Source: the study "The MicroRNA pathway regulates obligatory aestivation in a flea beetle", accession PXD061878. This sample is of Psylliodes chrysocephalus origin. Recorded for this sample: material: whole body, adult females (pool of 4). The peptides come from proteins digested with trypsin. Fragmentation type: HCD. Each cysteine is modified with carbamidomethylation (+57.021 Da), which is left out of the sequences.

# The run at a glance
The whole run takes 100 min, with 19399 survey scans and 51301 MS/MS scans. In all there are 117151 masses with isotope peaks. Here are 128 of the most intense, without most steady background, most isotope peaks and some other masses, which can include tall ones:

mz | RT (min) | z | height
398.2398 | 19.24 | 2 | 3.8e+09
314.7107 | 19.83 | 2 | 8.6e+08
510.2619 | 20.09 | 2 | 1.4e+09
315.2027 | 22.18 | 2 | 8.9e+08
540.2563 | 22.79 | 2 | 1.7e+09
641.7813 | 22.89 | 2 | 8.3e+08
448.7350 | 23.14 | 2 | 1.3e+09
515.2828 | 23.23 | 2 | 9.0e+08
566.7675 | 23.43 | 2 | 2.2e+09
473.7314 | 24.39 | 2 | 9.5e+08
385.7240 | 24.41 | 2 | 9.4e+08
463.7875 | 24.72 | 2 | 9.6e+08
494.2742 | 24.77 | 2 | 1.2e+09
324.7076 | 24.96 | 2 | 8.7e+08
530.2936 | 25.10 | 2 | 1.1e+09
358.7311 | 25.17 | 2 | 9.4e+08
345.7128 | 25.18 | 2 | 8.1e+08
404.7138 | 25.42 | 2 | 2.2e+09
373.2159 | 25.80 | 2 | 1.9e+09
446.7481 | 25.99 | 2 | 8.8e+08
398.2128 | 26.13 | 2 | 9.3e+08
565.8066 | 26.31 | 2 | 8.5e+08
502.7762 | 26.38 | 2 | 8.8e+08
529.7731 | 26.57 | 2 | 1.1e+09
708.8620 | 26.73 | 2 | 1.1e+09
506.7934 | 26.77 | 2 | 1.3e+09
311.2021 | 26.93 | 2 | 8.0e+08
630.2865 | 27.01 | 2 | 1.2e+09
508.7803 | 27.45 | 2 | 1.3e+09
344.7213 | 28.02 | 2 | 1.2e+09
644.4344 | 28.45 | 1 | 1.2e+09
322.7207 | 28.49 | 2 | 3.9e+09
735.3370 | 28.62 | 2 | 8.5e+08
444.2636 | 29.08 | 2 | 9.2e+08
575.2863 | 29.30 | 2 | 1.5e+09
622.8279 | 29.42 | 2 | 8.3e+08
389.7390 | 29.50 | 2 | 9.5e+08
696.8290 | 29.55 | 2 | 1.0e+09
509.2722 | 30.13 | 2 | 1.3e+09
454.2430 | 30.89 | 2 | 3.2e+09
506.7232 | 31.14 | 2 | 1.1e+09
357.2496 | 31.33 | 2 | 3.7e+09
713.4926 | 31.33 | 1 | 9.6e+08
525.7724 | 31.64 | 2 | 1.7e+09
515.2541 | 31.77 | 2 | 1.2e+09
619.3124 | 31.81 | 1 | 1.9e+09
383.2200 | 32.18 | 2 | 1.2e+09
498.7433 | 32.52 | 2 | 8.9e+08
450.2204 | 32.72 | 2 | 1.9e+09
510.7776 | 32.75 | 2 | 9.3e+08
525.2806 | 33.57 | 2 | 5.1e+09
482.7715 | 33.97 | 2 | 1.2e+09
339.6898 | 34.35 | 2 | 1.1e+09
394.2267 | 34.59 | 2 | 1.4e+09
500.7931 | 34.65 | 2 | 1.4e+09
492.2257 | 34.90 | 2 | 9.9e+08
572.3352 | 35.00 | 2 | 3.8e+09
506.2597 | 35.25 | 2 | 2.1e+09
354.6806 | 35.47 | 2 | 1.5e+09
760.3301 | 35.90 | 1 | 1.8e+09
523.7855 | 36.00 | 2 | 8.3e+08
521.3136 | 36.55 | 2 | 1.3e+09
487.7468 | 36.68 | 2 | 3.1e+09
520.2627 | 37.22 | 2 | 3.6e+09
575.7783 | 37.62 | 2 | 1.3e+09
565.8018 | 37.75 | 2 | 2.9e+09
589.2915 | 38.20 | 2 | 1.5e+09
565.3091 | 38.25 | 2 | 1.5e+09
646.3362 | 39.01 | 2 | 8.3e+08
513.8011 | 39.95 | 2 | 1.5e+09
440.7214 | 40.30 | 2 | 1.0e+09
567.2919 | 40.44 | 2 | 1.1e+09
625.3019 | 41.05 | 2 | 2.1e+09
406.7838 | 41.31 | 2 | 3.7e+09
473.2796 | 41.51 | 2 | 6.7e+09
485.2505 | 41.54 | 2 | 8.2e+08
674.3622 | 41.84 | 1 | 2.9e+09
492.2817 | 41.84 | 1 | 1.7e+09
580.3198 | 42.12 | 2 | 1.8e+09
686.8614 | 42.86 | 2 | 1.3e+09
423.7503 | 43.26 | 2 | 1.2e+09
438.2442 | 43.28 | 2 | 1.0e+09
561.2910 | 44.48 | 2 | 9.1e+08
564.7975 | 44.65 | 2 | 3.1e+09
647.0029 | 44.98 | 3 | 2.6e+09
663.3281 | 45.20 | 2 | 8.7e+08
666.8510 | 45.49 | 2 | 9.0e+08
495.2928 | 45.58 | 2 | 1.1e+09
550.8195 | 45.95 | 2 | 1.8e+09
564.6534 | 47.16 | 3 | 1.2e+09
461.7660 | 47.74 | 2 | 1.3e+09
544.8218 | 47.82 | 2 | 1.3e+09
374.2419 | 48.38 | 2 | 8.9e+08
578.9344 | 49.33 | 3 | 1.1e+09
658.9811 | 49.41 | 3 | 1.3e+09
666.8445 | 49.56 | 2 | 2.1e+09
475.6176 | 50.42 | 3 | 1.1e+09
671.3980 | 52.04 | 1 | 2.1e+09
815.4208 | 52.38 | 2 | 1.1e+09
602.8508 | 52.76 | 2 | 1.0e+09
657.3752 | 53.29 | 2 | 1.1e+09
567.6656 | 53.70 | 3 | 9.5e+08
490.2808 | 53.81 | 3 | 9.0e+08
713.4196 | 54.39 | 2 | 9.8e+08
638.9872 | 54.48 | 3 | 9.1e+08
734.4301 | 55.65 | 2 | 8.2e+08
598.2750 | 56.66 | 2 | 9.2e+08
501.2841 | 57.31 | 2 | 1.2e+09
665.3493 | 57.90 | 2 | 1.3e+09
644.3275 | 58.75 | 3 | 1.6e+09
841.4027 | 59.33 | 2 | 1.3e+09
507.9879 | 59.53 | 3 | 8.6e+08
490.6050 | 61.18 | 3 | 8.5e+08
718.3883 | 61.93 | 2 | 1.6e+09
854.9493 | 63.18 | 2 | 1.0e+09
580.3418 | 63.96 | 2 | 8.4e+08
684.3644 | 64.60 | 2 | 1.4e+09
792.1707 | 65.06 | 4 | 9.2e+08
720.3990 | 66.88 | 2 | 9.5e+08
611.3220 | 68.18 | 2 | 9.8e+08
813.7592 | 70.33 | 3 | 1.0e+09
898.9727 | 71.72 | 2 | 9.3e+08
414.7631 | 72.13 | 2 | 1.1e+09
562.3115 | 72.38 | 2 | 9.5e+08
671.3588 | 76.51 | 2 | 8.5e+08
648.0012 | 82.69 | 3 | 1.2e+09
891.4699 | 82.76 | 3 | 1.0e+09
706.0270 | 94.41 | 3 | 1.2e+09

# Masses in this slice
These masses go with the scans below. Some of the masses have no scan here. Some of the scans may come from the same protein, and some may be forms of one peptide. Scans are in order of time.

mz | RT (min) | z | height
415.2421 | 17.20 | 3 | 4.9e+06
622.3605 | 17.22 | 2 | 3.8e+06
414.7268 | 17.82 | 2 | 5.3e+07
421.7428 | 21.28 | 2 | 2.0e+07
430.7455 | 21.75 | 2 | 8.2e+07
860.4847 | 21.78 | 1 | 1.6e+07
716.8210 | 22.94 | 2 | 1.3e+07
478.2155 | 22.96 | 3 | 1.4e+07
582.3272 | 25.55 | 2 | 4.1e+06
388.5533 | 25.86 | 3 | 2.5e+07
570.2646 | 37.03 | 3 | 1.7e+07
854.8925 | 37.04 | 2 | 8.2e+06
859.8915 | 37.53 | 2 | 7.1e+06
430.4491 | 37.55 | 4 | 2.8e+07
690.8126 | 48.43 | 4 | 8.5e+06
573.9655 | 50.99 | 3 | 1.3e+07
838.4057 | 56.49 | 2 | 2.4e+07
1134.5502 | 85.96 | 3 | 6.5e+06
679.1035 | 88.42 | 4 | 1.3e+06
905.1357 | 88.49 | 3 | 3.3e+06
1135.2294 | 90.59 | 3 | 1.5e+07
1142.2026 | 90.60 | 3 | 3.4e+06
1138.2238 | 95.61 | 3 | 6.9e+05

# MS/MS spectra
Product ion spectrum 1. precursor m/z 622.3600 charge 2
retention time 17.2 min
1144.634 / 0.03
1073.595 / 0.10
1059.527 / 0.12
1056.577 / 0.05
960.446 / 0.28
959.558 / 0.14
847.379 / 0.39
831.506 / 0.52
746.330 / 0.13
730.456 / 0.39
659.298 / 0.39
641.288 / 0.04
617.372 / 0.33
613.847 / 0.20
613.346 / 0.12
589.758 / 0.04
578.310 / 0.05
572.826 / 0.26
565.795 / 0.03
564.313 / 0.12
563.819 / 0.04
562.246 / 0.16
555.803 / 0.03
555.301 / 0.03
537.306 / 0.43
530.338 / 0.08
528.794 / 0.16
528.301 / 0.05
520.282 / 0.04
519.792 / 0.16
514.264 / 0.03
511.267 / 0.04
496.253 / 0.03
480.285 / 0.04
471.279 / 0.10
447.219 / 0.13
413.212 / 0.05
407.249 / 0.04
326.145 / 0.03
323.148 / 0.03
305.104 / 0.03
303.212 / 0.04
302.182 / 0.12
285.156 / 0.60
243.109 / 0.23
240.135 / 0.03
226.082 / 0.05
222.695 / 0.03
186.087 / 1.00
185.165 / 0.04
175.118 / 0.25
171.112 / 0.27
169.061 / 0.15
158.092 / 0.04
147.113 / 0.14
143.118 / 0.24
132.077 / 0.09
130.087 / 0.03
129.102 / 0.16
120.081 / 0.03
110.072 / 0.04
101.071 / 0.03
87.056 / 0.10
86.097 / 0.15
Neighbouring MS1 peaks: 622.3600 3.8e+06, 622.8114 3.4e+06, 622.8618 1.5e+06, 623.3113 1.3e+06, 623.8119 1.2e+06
Proposed peptides: {"VANQTLSNLKR": 0.99}
Labelled peaks: 86.097 [Imm-L/I], 87.056 [Imm-N], 101.071 [Imm-Q], 143.118 [a2], 158.092 [y1-NH3], 171.112 [b2], 175.118 [y1], 186.087 [internal AN], 243.109 [internal NQ], 285.156 [b3], 303.212 [y2], 407.249 [y7-H2O++], 413.212 [b4], 471.279 [y8-H2O++], 480.285 [y8++], 496.253 [b5-H2O], 514.264 [b5], 528.301 [y9-H2O++], 528.794 [y9-NH3++], 530.338 [y4], 537.306 [y9++], 563.819 [y10-H2O++], 564.313 [y10-NH3++], 572.826 [y10++], 613.346 [precursor-H2O++], 613.847 [precursor-NH3++], 617.372 [y5], 730.456 [y6], 831.506 [y7], 959.558 [y8], 1056.577 [y9-NH3], 1073.595 [y9], 1144.634 [y10]

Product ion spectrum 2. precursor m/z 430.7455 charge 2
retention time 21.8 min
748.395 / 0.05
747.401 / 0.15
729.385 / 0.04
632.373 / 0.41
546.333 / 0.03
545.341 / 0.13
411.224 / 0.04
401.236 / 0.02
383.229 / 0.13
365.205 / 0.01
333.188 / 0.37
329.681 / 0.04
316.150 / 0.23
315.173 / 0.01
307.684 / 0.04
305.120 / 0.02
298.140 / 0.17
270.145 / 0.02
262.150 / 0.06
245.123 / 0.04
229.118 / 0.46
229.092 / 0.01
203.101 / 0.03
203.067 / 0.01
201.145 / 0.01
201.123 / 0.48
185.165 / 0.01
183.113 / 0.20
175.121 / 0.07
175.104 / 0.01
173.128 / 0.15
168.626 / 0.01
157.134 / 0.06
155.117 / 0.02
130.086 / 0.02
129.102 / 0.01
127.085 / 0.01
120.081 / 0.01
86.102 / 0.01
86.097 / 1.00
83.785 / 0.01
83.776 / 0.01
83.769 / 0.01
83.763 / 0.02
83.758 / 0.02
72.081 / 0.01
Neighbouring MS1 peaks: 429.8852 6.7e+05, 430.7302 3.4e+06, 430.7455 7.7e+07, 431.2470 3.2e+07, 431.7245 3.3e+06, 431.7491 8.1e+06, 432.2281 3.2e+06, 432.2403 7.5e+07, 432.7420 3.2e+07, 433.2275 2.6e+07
Proposed peptides: {"LDSLVASR": 0.99}
Labelled peaks: 72.081 [Imm-V], 86.097 [Imm-L/I], 175.121 [y1], 201.123 [a2], 203.067 [internal DS], 229.118 [b2], 245.123 [y2-NH3], 262.150 [y2], 298.140 [b3-H2O], 307.684 [y6-H2O++], 316.150 [b3], 333.188 [y3], 411.224 [b4-H2O], 545.341 [y5], 632.373 [y6], 729.385 [y7-H2O], 747.401 [y7]

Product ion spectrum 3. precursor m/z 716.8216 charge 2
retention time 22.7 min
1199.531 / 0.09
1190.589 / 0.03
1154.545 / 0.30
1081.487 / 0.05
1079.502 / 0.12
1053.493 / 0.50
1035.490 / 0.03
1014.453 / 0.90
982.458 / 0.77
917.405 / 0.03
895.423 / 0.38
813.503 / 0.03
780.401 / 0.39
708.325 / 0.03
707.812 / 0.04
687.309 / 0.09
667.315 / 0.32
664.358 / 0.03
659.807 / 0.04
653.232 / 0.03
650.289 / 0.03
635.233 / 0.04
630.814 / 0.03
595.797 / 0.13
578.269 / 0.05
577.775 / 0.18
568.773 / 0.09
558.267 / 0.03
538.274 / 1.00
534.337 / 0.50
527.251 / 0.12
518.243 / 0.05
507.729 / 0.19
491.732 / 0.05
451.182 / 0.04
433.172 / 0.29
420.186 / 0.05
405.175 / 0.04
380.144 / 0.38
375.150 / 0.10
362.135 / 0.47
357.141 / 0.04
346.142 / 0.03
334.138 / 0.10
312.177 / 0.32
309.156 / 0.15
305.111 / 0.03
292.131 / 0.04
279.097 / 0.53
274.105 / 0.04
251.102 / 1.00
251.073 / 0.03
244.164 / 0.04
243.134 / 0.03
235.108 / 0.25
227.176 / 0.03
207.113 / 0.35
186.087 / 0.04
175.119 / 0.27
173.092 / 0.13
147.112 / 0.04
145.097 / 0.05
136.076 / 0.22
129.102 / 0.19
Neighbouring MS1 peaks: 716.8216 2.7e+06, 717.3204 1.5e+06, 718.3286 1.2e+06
Proposed peptides: {"DYTASDLEPEHR": 0.99}
Labelled peaks: 136.076 [Imm-Y], 145.097 [internal TA-CO], 173.092 [internal TA], 175.119 [y1], 243.134 [internal LE], 251.102 [a2], 274.105 [internal ASD], 279.097 [b2], 312.177 [y2], 362.135 [b3-H2O], 375.150 [internal TASD], 380.144 [b3], 433.172 [b4-H2O], 451.182 [b4], 491.732 [y8++], 518.243 [y9-H2O++], 527.251 [y9++], 538.274 [y4], 568.773 [y10-H2O++], 577.775 [y10++], 635.233 [b6-H2O], 650.289 [y5-NH3], 667.315 [y5], 707.812 [precursor-H2O++], 780.401 [y6], 895.423 [y7], 982.458 [y8], 1035.490 [y9-H2O], 1053.493 [y9], 1154.545 [y10]

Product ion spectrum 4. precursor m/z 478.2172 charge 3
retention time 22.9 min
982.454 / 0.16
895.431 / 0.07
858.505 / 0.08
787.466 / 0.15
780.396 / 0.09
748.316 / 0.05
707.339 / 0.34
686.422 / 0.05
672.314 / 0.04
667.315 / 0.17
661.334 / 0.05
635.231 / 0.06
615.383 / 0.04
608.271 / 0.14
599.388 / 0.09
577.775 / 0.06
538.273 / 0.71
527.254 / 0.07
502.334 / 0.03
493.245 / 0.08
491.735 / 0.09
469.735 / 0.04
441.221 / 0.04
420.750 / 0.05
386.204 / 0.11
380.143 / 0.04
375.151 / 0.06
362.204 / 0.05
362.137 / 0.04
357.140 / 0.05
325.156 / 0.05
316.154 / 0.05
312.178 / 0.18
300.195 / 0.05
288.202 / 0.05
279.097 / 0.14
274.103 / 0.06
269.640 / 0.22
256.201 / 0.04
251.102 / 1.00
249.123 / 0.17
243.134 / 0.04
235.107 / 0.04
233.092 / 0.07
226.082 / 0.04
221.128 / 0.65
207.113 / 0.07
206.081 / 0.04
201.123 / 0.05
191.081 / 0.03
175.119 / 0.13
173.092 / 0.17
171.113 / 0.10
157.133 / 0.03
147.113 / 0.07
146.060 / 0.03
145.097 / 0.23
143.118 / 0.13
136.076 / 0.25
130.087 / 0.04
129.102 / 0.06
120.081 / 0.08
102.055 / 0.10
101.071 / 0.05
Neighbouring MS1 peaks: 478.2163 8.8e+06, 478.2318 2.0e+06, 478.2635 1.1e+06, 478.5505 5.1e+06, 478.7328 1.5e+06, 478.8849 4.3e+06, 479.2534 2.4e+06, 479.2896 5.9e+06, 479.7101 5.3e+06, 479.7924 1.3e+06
The same neutral mass as scan 3, at another charge and at about the same time. Recurring here: scan 3's y4, y5, y6, y7, y8, y8++, y9++ and y10++.
Proposed peptides: {"DYTASDLEPEHR": 0.99}
Labelled peaks: 102.055 [Imm-E], 136.076 [Imm-Y], 145.097 [internal TA-CO], 173.092 [internal TA], 175.119 [y1], 243.134 [internal LE], 251.102 [a2], 269.640 [y4++], 274.103 [internal ASD], 279.097 [b2], 312.178 [y2], 325.156 [y5-H2O++], 362.137 [b3-H2O], 375.151 [internal TASD], 380.143 [b3], 441.221 [y3], 491.735 [y8++], 527.254 [y9++], 538.273 [y4], 577.775 [y10++], 635.231 [b6-H2O], 667.315 [y5], 748.316 [b7-H2O], 780.396 [y6], 895.431 [y7], 982.454 [y8]
Likely interfering peptide: TFVDMSQK [z=2] - 147.113 [y1], 249.123 [b2], 362.204 [y3], 493.245 [y4], 608.271 [y5], 707.339 [y6]

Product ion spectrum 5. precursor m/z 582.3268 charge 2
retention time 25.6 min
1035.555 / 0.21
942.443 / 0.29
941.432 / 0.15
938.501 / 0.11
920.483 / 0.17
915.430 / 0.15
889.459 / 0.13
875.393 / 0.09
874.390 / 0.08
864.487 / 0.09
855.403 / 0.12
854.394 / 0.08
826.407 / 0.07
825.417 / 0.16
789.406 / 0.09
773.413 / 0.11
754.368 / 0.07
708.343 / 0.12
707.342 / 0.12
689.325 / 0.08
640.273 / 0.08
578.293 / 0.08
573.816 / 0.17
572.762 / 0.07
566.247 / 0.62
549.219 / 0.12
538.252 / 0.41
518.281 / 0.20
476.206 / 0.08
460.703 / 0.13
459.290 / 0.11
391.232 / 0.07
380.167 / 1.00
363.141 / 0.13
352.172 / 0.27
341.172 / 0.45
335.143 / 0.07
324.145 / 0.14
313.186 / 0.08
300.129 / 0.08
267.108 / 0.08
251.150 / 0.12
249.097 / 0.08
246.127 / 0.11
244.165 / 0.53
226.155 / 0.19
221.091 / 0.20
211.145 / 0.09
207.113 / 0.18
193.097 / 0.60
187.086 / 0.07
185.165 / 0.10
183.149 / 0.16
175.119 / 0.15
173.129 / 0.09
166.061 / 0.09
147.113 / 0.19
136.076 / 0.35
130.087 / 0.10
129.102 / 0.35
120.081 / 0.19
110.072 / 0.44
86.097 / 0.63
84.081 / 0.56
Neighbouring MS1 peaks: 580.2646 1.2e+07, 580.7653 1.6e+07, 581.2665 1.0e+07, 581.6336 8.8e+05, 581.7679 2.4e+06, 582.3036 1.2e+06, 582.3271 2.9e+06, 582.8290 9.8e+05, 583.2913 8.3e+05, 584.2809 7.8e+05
Proposed peptides: {"KPIAEAYFPK": 0.99}
Labelled peaks: 84.081 [Imm-K-NH3], 86.097 [Imm-L/I], 120.081 [Imm-F], 129.102 [y1-H2O], 130.087 [y1-NH3], 136.076 [Imm-Y], 147.113 [y1], 226.155 [b2], 244.165 [y2], 391.232 [y3], 518.281 [y9++], 573.816 [precursor-NH3++], 754.368 [y6], 773.413 [b7], 825.417 [y7], 920.483 [b8], 938.501 [y8], 1035.555 [y9]

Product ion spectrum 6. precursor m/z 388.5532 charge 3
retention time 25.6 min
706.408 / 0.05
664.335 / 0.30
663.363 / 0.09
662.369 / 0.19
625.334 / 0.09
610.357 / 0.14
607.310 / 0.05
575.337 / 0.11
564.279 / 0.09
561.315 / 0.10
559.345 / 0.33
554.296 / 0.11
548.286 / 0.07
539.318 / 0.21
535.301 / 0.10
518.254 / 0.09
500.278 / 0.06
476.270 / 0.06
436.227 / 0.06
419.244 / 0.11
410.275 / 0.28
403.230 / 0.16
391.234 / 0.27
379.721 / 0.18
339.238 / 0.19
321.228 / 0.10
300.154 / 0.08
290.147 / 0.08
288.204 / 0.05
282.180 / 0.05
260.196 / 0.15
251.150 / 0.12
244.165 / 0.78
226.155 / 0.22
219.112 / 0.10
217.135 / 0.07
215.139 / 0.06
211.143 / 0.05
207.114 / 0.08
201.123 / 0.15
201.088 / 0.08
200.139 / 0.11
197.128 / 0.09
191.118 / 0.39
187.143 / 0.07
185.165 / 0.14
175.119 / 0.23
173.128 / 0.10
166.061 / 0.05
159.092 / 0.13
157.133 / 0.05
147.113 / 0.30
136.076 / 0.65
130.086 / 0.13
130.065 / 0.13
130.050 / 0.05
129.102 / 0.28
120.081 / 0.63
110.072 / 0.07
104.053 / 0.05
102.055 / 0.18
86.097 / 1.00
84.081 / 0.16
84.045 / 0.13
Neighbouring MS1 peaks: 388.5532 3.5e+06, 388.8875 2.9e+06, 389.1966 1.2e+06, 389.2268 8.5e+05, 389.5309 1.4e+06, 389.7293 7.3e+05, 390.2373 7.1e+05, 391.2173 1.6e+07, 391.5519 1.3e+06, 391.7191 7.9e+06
Same neutral mass as scan 5, in a different charge state and at about the same time. The peaks in common include scan 5's b2, y1, y2 and y3.
Proposed peptides: {"KPIAEAYFPK": 0.99}
Labelled peaks: 84.045 [Imm-E-H2O], 84.081 [Imm-K-NH3], 86.097 [Imm-L/I], 102.055 [Imm-E], 120.081 [Imm-F], 129.102 [y1-H2O], 130.086 [y1-NH3], 136.076 [Imm-Y], 147.113 [y1], 197.128 [b4-NH3++], 201.088 [internal AE], 211.143 [internal PI], 226.155 [b2], 244.165 [y2], 282.180 [internal PIA], 321.228 [b3-H2O], 339.238 [b3], 391.234 [y3], 410.275 [b4], 539.318 [b5], 554.296 [y4], 610.357 [b6], 625.334 [y5]

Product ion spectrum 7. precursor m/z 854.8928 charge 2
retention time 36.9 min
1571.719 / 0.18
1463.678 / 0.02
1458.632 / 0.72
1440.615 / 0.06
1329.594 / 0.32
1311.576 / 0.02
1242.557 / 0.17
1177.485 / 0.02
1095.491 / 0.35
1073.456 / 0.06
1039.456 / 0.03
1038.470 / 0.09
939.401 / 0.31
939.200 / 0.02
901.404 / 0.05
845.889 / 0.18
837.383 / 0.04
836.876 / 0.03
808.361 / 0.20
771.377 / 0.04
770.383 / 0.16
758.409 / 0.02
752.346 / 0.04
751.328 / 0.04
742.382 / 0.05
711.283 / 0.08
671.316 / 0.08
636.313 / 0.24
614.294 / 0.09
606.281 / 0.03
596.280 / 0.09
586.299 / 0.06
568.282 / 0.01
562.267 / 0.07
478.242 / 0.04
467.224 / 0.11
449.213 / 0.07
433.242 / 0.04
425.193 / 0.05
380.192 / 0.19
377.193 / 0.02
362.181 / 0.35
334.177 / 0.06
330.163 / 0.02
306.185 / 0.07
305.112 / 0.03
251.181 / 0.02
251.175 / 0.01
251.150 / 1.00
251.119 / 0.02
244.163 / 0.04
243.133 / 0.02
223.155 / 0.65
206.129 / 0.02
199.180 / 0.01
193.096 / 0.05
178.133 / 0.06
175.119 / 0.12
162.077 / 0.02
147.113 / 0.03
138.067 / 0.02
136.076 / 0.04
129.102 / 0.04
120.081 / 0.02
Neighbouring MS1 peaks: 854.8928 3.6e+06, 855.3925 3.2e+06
Proposed peptides: {"HLESFGVMGDSATAMR": 0.99}
Labelled peaks: 120.081 [Imm-F], 175.119 [y1], 223.155 [a2], 243.133 [internal LE], 251.150 [b2], 330.163 [internal LES], 362.181 [b3-H2O], 377.193 [y3], 380.192 [b3], 449.213 [b4-H2O], 467.224 [b4], 478.242 [y4], 586.299 [a5], 596.280 [b5-H2O], 614.294 [b5], 636.313 [y6], 671.316 [b6], 770.383 [b7], 808.361 [y8], 845.889 [precursor-H2O++], 939.401 [y9], 1038.470 [y10], 1095.491 [y11], 1242.557 [y12], 1311.576 [y13-H2O], 1329.594 [y13], 1440.615 [y14-H2O], 1458.632 [y14], 1571.719 [y15]

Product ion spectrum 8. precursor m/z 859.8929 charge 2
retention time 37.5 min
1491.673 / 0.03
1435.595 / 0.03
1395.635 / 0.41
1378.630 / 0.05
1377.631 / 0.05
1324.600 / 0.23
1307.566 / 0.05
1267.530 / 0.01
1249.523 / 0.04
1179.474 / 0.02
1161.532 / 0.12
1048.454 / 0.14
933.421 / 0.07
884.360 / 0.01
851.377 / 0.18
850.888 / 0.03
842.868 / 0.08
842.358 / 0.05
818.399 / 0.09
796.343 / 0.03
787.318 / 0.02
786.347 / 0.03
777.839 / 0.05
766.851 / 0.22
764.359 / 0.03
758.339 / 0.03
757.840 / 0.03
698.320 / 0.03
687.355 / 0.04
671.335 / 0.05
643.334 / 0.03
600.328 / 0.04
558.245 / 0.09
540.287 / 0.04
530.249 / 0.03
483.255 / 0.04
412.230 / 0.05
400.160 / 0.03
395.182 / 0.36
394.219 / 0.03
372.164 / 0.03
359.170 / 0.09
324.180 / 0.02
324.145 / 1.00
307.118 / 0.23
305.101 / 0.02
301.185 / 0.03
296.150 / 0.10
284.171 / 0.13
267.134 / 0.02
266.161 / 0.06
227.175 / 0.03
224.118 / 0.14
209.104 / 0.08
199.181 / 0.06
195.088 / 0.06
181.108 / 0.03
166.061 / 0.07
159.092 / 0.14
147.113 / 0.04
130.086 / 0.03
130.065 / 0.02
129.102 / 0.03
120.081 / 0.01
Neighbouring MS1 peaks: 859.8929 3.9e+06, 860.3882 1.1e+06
Proposed peptides: {"WHAYIDDMFQQHK": 0.99}
Labelled peaks: 120.081 [Imm-F], 129.102 [y1-H2O], 130.086 [y1-NH3], 147.113 [y1], 159.092 [Imm-W], 181.108 [internal HA-CO], 209.104 [internal HA], 266.161 [y2-H2O], 284.171 [y2], 296.150 [a2], 324.145 [b2], 372.164 [internal HAY], 394.219 [y3-H2O], 395.182 [b3], 412.230 [y3], 530.249 [a4], 540.287 [y4], 558.245 [b4], 643.334 [a5], 671.335 [b5], 687.355 [y5], 698.320 [y11++], 757.840 [y12-H2O++], 758.339 [y12-NH3++], 766.851 [y12++], 777.839 [b12-H2O++], 786.347 [b6], 818.399 [y6], 850.888 [precursor-H2O++], 851.377 [precursor-NH3++], 933.421 [y7], 1048.454 [y8], 1161.532 [y9], 1324.600 [y10], 1377.631 [y11-H2O], 1378.630 [y11-H2O iso1], 1395.635 [y11], 1435.595 [b11]

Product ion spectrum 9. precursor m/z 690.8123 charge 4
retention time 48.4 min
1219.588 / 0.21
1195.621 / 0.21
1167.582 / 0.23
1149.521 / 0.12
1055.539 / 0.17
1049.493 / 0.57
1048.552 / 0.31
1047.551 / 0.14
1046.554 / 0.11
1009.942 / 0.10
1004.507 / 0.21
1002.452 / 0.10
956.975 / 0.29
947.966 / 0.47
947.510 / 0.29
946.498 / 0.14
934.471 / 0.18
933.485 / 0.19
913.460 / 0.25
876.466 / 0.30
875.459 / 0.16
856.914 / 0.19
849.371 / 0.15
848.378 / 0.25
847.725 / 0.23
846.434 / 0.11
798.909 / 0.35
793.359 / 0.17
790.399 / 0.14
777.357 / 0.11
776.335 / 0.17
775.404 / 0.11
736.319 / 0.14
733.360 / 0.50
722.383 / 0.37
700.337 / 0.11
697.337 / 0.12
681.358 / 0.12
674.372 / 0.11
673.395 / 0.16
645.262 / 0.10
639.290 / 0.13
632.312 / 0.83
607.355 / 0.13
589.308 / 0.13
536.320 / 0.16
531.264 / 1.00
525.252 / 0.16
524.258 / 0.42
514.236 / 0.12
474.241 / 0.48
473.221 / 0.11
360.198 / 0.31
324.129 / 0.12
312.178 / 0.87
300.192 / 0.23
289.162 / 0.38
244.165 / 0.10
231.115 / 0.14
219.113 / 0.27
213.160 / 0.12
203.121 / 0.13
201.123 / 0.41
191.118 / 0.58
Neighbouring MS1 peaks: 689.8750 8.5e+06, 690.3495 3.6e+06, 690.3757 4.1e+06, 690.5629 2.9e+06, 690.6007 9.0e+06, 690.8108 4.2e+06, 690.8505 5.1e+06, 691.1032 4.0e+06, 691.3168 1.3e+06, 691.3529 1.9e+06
Proposed peptides: {"AFYGDMHNMGHVFISYIHDPDHR as its M+1 isotope": 0.90}
Labelled peaks: 191.118 [a2], 219.113 [b2], 312.178 [y2], 524.258 [y4], 639.290 [y5], 700.337 [y11++], 776.335 [y6], 793.359 [y20+++], 847.725 [y21+++]

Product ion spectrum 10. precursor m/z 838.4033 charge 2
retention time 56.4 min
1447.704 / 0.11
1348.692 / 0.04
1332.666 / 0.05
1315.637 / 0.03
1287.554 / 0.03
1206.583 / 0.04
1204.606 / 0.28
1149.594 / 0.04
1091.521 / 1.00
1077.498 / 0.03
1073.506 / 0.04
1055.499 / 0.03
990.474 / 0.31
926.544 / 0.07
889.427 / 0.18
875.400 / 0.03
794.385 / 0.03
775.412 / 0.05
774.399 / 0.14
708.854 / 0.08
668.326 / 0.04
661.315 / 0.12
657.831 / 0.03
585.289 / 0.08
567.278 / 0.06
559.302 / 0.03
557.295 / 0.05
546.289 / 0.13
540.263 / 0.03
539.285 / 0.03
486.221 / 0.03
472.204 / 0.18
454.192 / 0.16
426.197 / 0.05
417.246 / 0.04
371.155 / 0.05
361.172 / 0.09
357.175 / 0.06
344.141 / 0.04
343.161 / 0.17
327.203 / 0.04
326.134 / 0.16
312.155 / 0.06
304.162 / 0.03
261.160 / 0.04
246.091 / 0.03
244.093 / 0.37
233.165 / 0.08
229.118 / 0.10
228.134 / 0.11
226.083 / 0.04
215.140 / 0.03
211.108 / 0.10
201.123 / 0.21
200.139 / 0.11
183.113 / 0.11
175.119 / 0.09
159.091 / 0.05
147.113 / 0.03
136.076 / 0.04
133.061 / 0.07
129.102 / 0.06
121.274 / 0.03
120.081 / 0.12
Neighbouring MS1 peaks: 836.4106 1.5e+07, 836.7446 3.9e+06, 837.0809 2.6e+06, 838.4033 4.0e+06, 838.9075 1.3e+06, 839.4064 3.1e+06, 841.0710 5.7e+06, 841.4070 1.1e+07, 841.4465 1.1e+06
Proposed peptides: {"EVDQITTDIDELER": 0.99}
Labelled peaks: 175.119 [y1], 201.123 [a2], 211.108 [b2-H2O], 215.140 [internal IT], 229.118 [b2], 244.093 [internal DQ], 304.162 [y2], 326.134 [b3-H2O], 343.161 [internal VDQ], 344.141 [b3], 357.175 [internal DQI], 417.246 [y3], 454.192 [b4-H2O], 472.204 [b4], 546.289 [y4], 557.295 [a5], 567.278 [b5-H2O], 585.289 [b5], 657.831 [y11-H2O++], 661.315 [y5], 668.326 [b6-H2O], 774.399 [y6], 889.427 [y7], 990.474 [y8], 1073.506 [y9-H2O], 1091.521 [y9], 1204.606 [y10], 1315.637 [y11-NH3], 1332.666 [y11], 1447.704 [y12]

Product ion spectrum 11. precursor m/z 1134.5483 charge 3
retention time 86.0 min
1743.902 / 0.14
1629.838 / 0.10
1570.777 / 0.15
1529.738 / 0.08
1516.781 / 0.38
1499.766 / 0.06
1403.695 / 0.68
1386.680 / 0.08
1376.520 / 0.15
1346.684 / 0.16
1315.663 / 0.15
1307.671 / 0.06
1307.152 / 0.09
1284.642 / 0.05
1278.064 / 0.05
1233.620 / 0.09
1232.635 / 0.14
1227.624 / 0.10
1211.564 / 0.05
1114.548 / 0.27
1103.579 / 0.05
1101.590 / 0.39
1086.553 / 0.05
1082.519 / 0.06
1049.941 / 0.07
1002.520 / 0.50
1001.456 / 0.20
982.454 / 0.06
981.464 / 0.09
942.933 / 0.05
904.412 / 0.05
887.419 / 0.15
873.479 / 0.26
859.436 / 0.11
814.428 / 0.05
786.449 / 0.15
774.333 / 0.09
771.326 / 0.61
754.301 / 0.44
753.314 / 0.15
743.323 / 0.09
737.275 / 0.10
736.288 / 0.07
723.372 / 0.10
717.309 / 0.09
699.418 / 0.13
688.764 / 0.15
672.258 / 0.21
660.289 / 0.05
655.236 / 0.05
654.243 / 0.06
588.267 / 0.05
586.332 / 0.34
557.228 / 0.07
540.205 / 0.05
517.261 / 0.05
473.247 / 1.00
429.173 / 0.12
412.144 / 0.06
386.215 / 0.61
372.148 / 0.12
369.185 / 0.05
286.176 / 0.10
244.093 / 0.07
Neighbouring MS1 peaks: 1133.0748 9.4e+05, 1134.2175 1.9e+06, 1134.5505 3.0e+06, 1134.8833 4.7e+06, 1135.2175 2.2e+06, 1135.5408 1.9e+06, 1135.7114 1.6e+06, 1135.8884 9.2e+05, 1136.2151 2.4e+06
Proposed peptides: {"NEQGQDVPLTEM(ox)EGINILGNMVESSILSPNR as its M+1 isotope": 0.99}
Labelled peaks: 244.093 [b2], 369.185 [y3-NH3], 372.148 [b3], 386.215 [y3], 412.144 [b4-NH3], 429.173 [b4], 473.247 [y4], 540.205 [b5-NH3], 557.228 [b5], 586.332 [y5], 588.267 [internal PLTEM(ox)], 654.243 [b6-H2O], 655.236 [b6-NH3], 672.258 [b6], 699.418 [y6], 717.309 [internal PLTEM(ox)E], 753.314 [b7-H2O], 754.301 [b7-NH3], 771.326 [b7], 786.449 [y7], 873.479 [y8], 981.464 [b9], 1002.520 [y9], 1082.519 [b10], 1086.553 [y20-H2O++], 1101.590 [y10], 1211.564 [b11], 1232.635 [y11], 1307.152 [y24-NH3++], 1315.663 [y24++], 1346.684 [y12], 1386.680 [y13-NH3], 1403.695 [y13], 1499.766 [y14-NH3], 1516.781 [y14], 1570.777 [y29-NH3++], 1743.902 [y16]

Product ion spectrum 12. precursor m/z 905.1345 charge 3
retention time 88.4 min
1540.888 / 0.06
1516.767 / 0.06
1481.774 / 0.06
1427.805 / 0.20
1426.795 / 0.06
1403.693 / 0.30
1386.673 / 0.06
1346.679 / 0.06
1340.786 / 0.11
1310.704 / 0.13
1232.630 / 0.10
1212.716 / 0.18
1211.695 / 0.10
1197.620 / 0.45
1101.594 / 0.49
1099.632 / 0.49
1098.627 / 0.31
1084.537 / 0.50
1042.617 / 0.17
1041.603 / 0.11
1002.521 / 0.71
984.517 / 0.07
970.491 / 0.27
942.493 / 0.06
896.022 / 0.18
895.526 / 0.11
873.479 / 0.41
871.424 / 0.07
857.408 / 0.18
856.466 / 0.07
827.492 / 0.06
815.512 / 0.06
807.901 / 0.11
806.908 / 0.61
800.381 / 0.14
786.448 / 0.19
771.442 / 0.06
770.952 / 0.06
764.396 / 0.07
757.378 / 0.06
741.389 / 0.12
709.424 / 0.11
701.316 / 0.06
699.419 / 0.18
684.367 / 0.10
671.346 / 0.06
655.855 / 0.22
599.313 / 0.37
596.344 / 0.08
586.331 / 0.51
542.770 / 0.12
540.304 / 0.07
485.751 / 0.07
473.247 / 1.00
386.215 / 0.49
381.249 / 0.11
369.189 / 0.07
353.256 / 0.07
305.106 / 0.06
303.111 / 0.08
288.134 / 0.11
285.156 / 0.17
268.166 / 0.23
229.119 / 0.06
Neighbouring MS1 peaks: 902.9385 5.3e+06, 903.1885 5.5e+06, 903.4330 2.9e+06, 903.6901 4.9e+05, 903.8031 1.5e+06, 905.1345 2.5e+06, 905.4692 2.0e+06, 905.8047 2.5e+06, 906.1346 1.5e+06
Proposed peptides: {"VPLTEMEGINILGNMVESSILSPNR": 0.90, "PVLTEMEGINILGNMVESSILSPNR": 0.05}
These differ by one swap of neighbours.
Labelled peaks, taking the likeliest candidate: 229.119 [internal VE], 285.156 [y5-NH3++], 303.111 [internal GNM], 369.189 [y3-NH3], 386.215 [y3], 473.247 [y4], 540.304 [b5], 586.331 [y5], 671.346 [b6], 699.419 [y6], 701.316 [internal PLTEME], 786.448 [y7], 800.381 [b7], 857.408 [b8], 873.479 [y8], 942.493 [a9], 970.491 [b9], 984.517 [y9-H2O], 1002.521 [y9], 1084.537 [b10], 1101.594 [y10], 1197.620 [b11], 1232.630 [y11], 1310.704 [b12], 1346.679 [y12], 1386.673 [y13-NH3], 1403.693 [y13], 1481.774 [b14], 1516.767 [y14]

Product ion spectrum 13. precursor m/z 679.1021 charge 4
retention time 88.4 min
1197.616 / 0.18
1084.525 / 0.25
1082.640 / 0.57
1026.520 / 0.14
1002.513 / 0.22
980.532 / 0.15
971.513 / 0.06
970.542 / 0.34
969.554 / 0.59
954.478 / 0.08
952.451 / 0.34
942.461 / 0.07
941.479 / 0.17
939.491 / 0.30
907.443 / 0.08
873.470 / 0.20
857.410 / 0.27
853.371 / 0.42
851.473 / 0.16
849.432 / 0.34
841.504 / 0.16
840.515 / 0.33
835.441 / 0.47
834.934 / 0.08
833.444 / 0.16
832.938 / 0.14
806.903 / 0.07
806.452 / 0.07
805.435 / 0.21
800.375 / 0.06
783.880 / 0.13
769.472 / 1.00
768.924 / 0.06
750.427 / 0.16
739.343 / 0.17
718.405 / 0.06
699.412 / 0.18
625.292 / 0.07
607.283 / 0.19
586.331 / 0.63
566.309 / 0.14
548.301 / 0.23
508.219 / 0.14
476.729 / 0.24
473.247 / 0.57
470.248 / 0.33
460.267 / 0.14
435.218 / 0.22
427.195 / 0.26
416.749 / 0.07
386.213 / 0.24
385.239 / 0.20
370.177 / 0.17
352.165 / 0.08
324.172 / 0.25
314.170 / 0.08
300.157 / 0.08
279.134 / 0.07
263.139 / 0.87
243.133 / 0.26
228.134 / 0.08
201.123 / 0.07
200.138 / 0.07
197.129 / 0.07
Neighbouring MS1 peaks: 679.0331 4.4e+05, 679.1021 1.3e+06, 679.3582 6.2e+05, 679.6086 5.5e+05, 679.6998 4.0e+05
Same neutral mass as scan 12, in a different charge state and at about the same time. Recurring here: that scan's b10, b11, y3, y4, y5, y6, y8 and y9.
Proposed peptides: {"VPLTEMEGINILGNMVESSILSPNR": 0.90}
Labelled peaks: 197.129 [b2], 300.157 [internal EGI], 386.213 [y3], 473.247 [y4], 586.331 [y5], 699.412 [y6], 800.375 [b7], 857.410 [b8], 873.470 [y8], 1002.513 [y9], 1084.525 [b10], 1197.616 [b11]

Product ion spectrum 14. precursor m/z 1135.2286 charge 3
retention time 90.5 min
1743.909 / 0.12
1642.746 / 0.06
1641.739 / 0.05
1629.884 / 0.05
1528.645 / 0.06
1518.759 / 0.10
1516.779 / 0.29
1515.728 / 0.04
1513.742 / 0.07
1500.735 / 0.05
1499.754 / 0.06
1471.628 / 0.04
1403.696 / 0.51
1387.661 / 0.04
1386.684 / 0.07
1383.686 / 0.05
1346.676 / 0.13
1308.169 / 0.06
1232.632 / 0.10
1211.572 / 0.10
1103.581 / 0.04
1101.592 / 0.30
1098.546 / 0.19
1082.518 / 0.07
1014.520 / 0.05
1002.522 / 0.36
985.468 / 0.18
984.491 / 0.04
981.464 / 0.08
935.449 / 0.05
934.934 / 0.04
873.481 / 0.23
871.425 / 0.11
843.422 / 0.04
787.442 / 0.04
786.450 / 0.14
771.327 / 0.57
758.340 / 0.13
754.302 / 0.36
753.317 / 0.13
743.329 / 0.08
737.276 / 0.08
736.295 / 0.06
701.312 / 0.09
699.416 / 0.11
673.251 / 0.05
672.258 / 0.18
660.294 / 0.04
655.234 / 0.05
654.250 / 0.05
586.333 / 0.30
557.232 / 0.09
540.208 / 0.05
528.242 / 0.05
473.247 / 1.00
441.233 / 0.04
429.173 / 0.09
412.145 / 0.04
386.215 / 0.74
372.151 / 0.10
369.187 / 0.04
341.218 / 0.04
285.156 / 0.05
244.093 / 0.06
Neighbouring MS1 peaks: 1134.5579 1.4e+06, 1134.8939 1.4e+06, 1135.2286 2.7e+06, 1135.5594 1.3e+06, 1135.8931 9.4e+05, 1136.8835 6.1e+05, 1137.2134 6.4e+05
Proposed peptides: {"NEQGQDVPLTEM(ox)EGINILGNMVESSILSPNR as its M+3 isotope": 0.90}
Labelled peaks: 244.093 [b2], 285.156 [y5-NH3++], 341.218 [internal INI], 369.187 [y3-NH3], 372.151 [b3], 386.215 [y3], 412.145 [b4-NH3], 429.173 [b4], 441.233 [internal PLTE], 473.247 [y4], 540.208 [b5-NH3], 557.232 [b5], 586.333 [y5], 654.250 [b6-H2O], 655.234 [b6-NH3], 672.258 [b6], 699.416 [y6], 743.329 [a7], 753.317 [b7-H2O], 754.302 [b7-NH3], 771.327 [b7], 786.450 [y7], 873.481 [y8], 981.464 [b9], 1002.522 [y9], 1082.518 [b10], 1101.592 [y10], 1232.632 [y11], 1346.676 [y12], 1403.696 [y13], 1499.754 [y14-NH3], 1516.779 [y14], 1743.909 [y16]

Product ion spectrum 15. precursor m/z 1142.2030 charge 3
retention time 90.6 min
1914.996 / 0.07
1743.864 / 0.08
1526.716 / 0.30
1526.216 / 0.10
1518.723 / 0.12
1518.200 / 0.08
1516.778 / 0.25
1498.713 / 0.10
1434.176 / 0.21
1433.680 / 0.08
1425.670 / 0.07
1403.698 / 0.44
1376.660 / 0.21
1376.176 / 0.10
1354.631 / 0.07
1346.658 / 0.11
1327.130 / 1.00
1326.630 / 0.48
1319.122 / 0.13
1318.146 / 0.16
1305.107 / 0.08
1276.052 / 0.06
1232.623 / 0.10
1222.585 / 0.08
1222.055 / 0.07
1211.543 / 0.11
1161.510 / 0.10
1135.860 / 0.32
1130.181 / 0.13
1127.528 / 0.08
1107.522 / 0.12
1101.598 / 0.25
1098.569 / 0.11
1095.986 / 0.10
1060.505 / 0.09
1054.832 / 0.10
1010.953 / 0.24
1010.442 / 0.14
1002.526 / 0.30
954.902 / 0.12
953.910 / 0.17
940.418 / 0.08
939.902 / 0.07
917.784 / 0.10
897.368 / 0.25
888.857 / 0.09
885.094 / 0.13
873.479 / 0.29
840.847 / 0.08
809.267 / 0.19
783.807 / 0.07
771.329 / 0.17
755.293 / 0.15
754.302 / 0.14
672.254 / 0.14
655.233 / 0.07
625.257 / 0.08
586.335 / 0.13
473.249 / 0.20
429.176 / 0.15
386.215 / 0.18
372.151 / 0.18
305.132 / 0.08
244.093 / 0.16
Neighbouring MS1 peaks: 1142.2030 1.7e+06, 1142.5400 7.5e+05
Against scan 12, the neutral mass is about 711.21 Da heavier. Recurring here: scan 12's y5, y8, y9, y10, y11, y12, y13 and y14.
Proposed peptides: {"NEQGQDVPLTEM(ox)EGINILGNMVESSILSPNR + an aluminium ion in place of three protons (+23.958 Da) (site open)": 0.90}
Labelled peaks: 244.093 [b2], 372.151 [b3], 386.215 [y3], 429.176 [b4], 473.249 [y4], 586.335 [y5], 655.233 [b6-NH3], 672.254 [b6], 754.302 [b7-NH3], 771.329 [b7], 873.479 [y8], 1002.526 [y9], 1101.598 [y10], 1107.522 [y20++], 1211.543 [b11], 1222.585 [y22++], 1232.623 [y11], 1319.122 [y24-NH3++], 1346.658 [y12], 1403.698 [y13], 1425.670 [y26-H2O++], 1498.713 [y27++], 1516.778 [y14], 1518.200 [y28-H2O++], 1518.723 [y28-NH3++]

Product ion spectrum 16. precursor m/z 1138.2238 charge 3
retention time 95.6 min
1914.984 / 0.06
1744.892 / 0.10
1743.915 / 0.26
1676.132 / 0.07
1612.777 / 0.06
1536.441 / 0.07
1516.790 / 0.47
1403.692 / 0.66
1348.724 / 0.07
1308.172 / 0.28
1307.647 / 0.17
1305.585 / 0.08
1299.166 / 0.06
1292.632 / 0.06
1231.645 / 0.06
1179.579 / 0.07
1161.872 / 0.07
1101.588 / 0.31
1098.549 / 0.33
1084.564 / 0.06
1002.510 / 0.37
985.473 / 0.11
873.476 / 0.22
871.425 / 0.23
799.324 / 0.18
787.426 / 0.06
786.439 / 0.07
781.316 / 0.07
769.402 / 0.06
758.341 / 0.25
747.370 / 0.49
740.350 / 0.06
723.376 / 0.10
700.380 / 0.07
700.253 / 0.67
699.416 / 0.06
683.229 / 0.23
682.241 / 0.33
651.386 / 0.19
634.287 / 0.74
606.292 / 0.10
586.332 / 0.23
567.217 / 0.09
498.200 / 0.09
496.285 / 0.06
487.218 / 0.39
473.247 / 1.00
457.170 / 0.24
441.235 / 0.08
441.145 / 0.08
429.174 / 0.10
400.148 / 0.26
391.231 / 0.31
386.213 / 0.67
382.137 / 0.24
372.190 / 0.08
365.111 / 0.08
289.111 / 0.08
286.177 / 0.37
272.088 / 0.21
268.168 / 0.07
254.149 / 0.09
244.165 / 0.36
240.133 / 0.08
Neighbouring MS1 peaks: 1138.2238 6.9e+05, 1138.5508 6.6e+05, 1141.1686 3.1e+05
Relative to scan 12, this peptide measures about 699.27 Da heavier. The peaks in common include that scan's y5, y6, y7, y8, y9, y10, y13 and y14.
Proposed peptides: {"(fo)-NEQGQDVPLTEMEGINILGNMVESSILSPNR": 0.85}
Labelled peaks: 272.088 [b2], 382.137 [b3-H2O], 386.213 [y3], 400.148 [b3], 429.174 [a4], 441.235 [internal PLTE], 457.170 [b4], 473.247 [y4], 567.217 [b5-H2O], 586.332 [y5], 682.241 [b6-H2O], 683.229 [b6-NH3], 699.416 [y6], 700.253 [b6], 781.316 [b7-H2O], 786.439 [y7], 799.324 [b7], 873.476 [y8], 1002.510 [y9], 1084.564 [y10-NH3], 1101.588 [y10], 1299.166 [y24-NH3++], 1307.647 [y24++], 1403.692 [y13], 1516.790 [y14], 1743.915 [y16]

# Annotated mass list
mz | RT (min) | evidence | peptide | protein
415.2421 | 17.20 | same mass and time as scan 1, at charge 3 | VANQTLSNLKR | Tyrosinase copper-binding domain-containing protein (A0A9P0CNQ5)
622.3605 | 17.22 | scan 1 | VANQTLSNLKR | Tyrosinase copper-binding domain-containing protein (A0A9P0CNQ5)
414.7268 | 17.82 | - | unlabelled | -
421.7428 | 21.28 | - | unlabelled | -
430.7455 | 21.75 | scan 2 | LDSLVASR | Tyrosinase copper-binding domain-containing protein (A0A9P0CNQ5)
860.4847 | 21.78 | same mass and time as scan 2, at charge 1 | LDSLVASR | Tyrosinase copper-binding domain-containing protein (A0A9P0CNQ5)
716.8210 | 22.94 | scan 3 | DYTASDLEPEHR | Tyrosinase copper-binding domain-containing protein (A0A9P0CNQ5)
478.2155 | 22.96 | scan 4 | DYTASDLEPEHR | Tyrosinase copper-binding domain-containing protein (A0A9P0CNQ5)
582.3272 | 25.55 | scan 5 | KPIAEAYFPK | Tyrosinase copper-binding domain-containing protein (A0A9P0CNQ5)
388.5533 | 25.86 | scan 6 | KPIAEAYFPK | Tyrosinase copper-binding domain-containing protein (A0A9P0CNQ5)
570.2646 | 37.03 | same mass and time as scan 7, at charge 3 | HLESFGVMGDSATAMR | Tyrosinase copper-binding domain-containing protein (A0A9P0CNQ5)
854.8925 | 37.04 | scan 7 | HLESFGVMGDSATAMR | Tyrosinase copper-binding domain-containing protein (A0A9P0CNQ5)
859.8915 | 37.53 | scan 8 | WHAYIDDMFQQHK | Tyrosinase copper-binding domain-containing protein (A0A9P0CNQ5)
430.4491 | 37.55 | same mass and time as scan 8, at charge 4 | WHAYIDDMFQQHK | Tyrosinase copper-binding domain-containing protein (A0A9P0CNQ5)
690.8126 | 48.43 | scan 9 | AFYGDMHNMGHVFISYIHDPDHR as its M+1 isotope | Tyrosinase copper-binding domain-containing protein (A0A9P0CNQ5)
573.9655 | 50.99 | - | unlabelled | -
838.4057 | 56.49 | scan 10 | EVDQITTDIDELER | Tyrosinase copper-binding domain-containing protein (A0A9P0CNQ5)
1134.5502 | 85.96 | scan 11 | NEQGQDVPLTEM(ox)EGINILGNMVESSILSPNR as its M+1 isotope | Tyrosinase copper-binding domain-containing protein (A0A9P0CNQ5)
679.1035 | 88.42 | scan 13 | VPLTEMEGINILGNMVESSILSPNR | Tyrosinase copper-binding domain-containing protein (A0A9P0CNQ5)
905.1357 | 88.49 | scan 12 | VPLTEMEGINILGNMVESSILSPNR | Tyrosinase copper-binding domain-containing protein (A0A9P0CNQ5)
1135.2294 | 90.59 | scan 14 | NEQGQDVPLTEM(ox)EGINILGNMVESSILSPNR as its M+3 isotope | Tyrosinase copper-binding domain-containing protein (A0A9P0CNQ5)
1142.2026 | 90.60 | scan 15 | NEQGQDVPLTEM(ox)EGINILGNMVESSILSPNR plus an aluminium ion in place of three protons (+23.958 Da), site not determined | Tyrosinase copper-binding domain-containing protein (A0A9P0CNQ5)
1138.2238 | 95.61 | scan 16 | (fo)-NEQGQDVPLTEMEGINILGNMVESSILSPNR | Tyrosinase copper-binding domain-containing protein (A0A9P0CNQ5)

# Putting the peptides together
- Scans 1, 2, 3, 4, 5, 6, 7, 8, 9, 10, 11, 12, 13, 14, 15 and 16: 10 peptides of Tyrosinase copper-binding domain-containing protein (PSYICH_LOCUS2862, A0A9P0CNQ5). These scans cover residues 184-195, 265-282, 288-312, 328-397 and 404-416 of its 685 residues.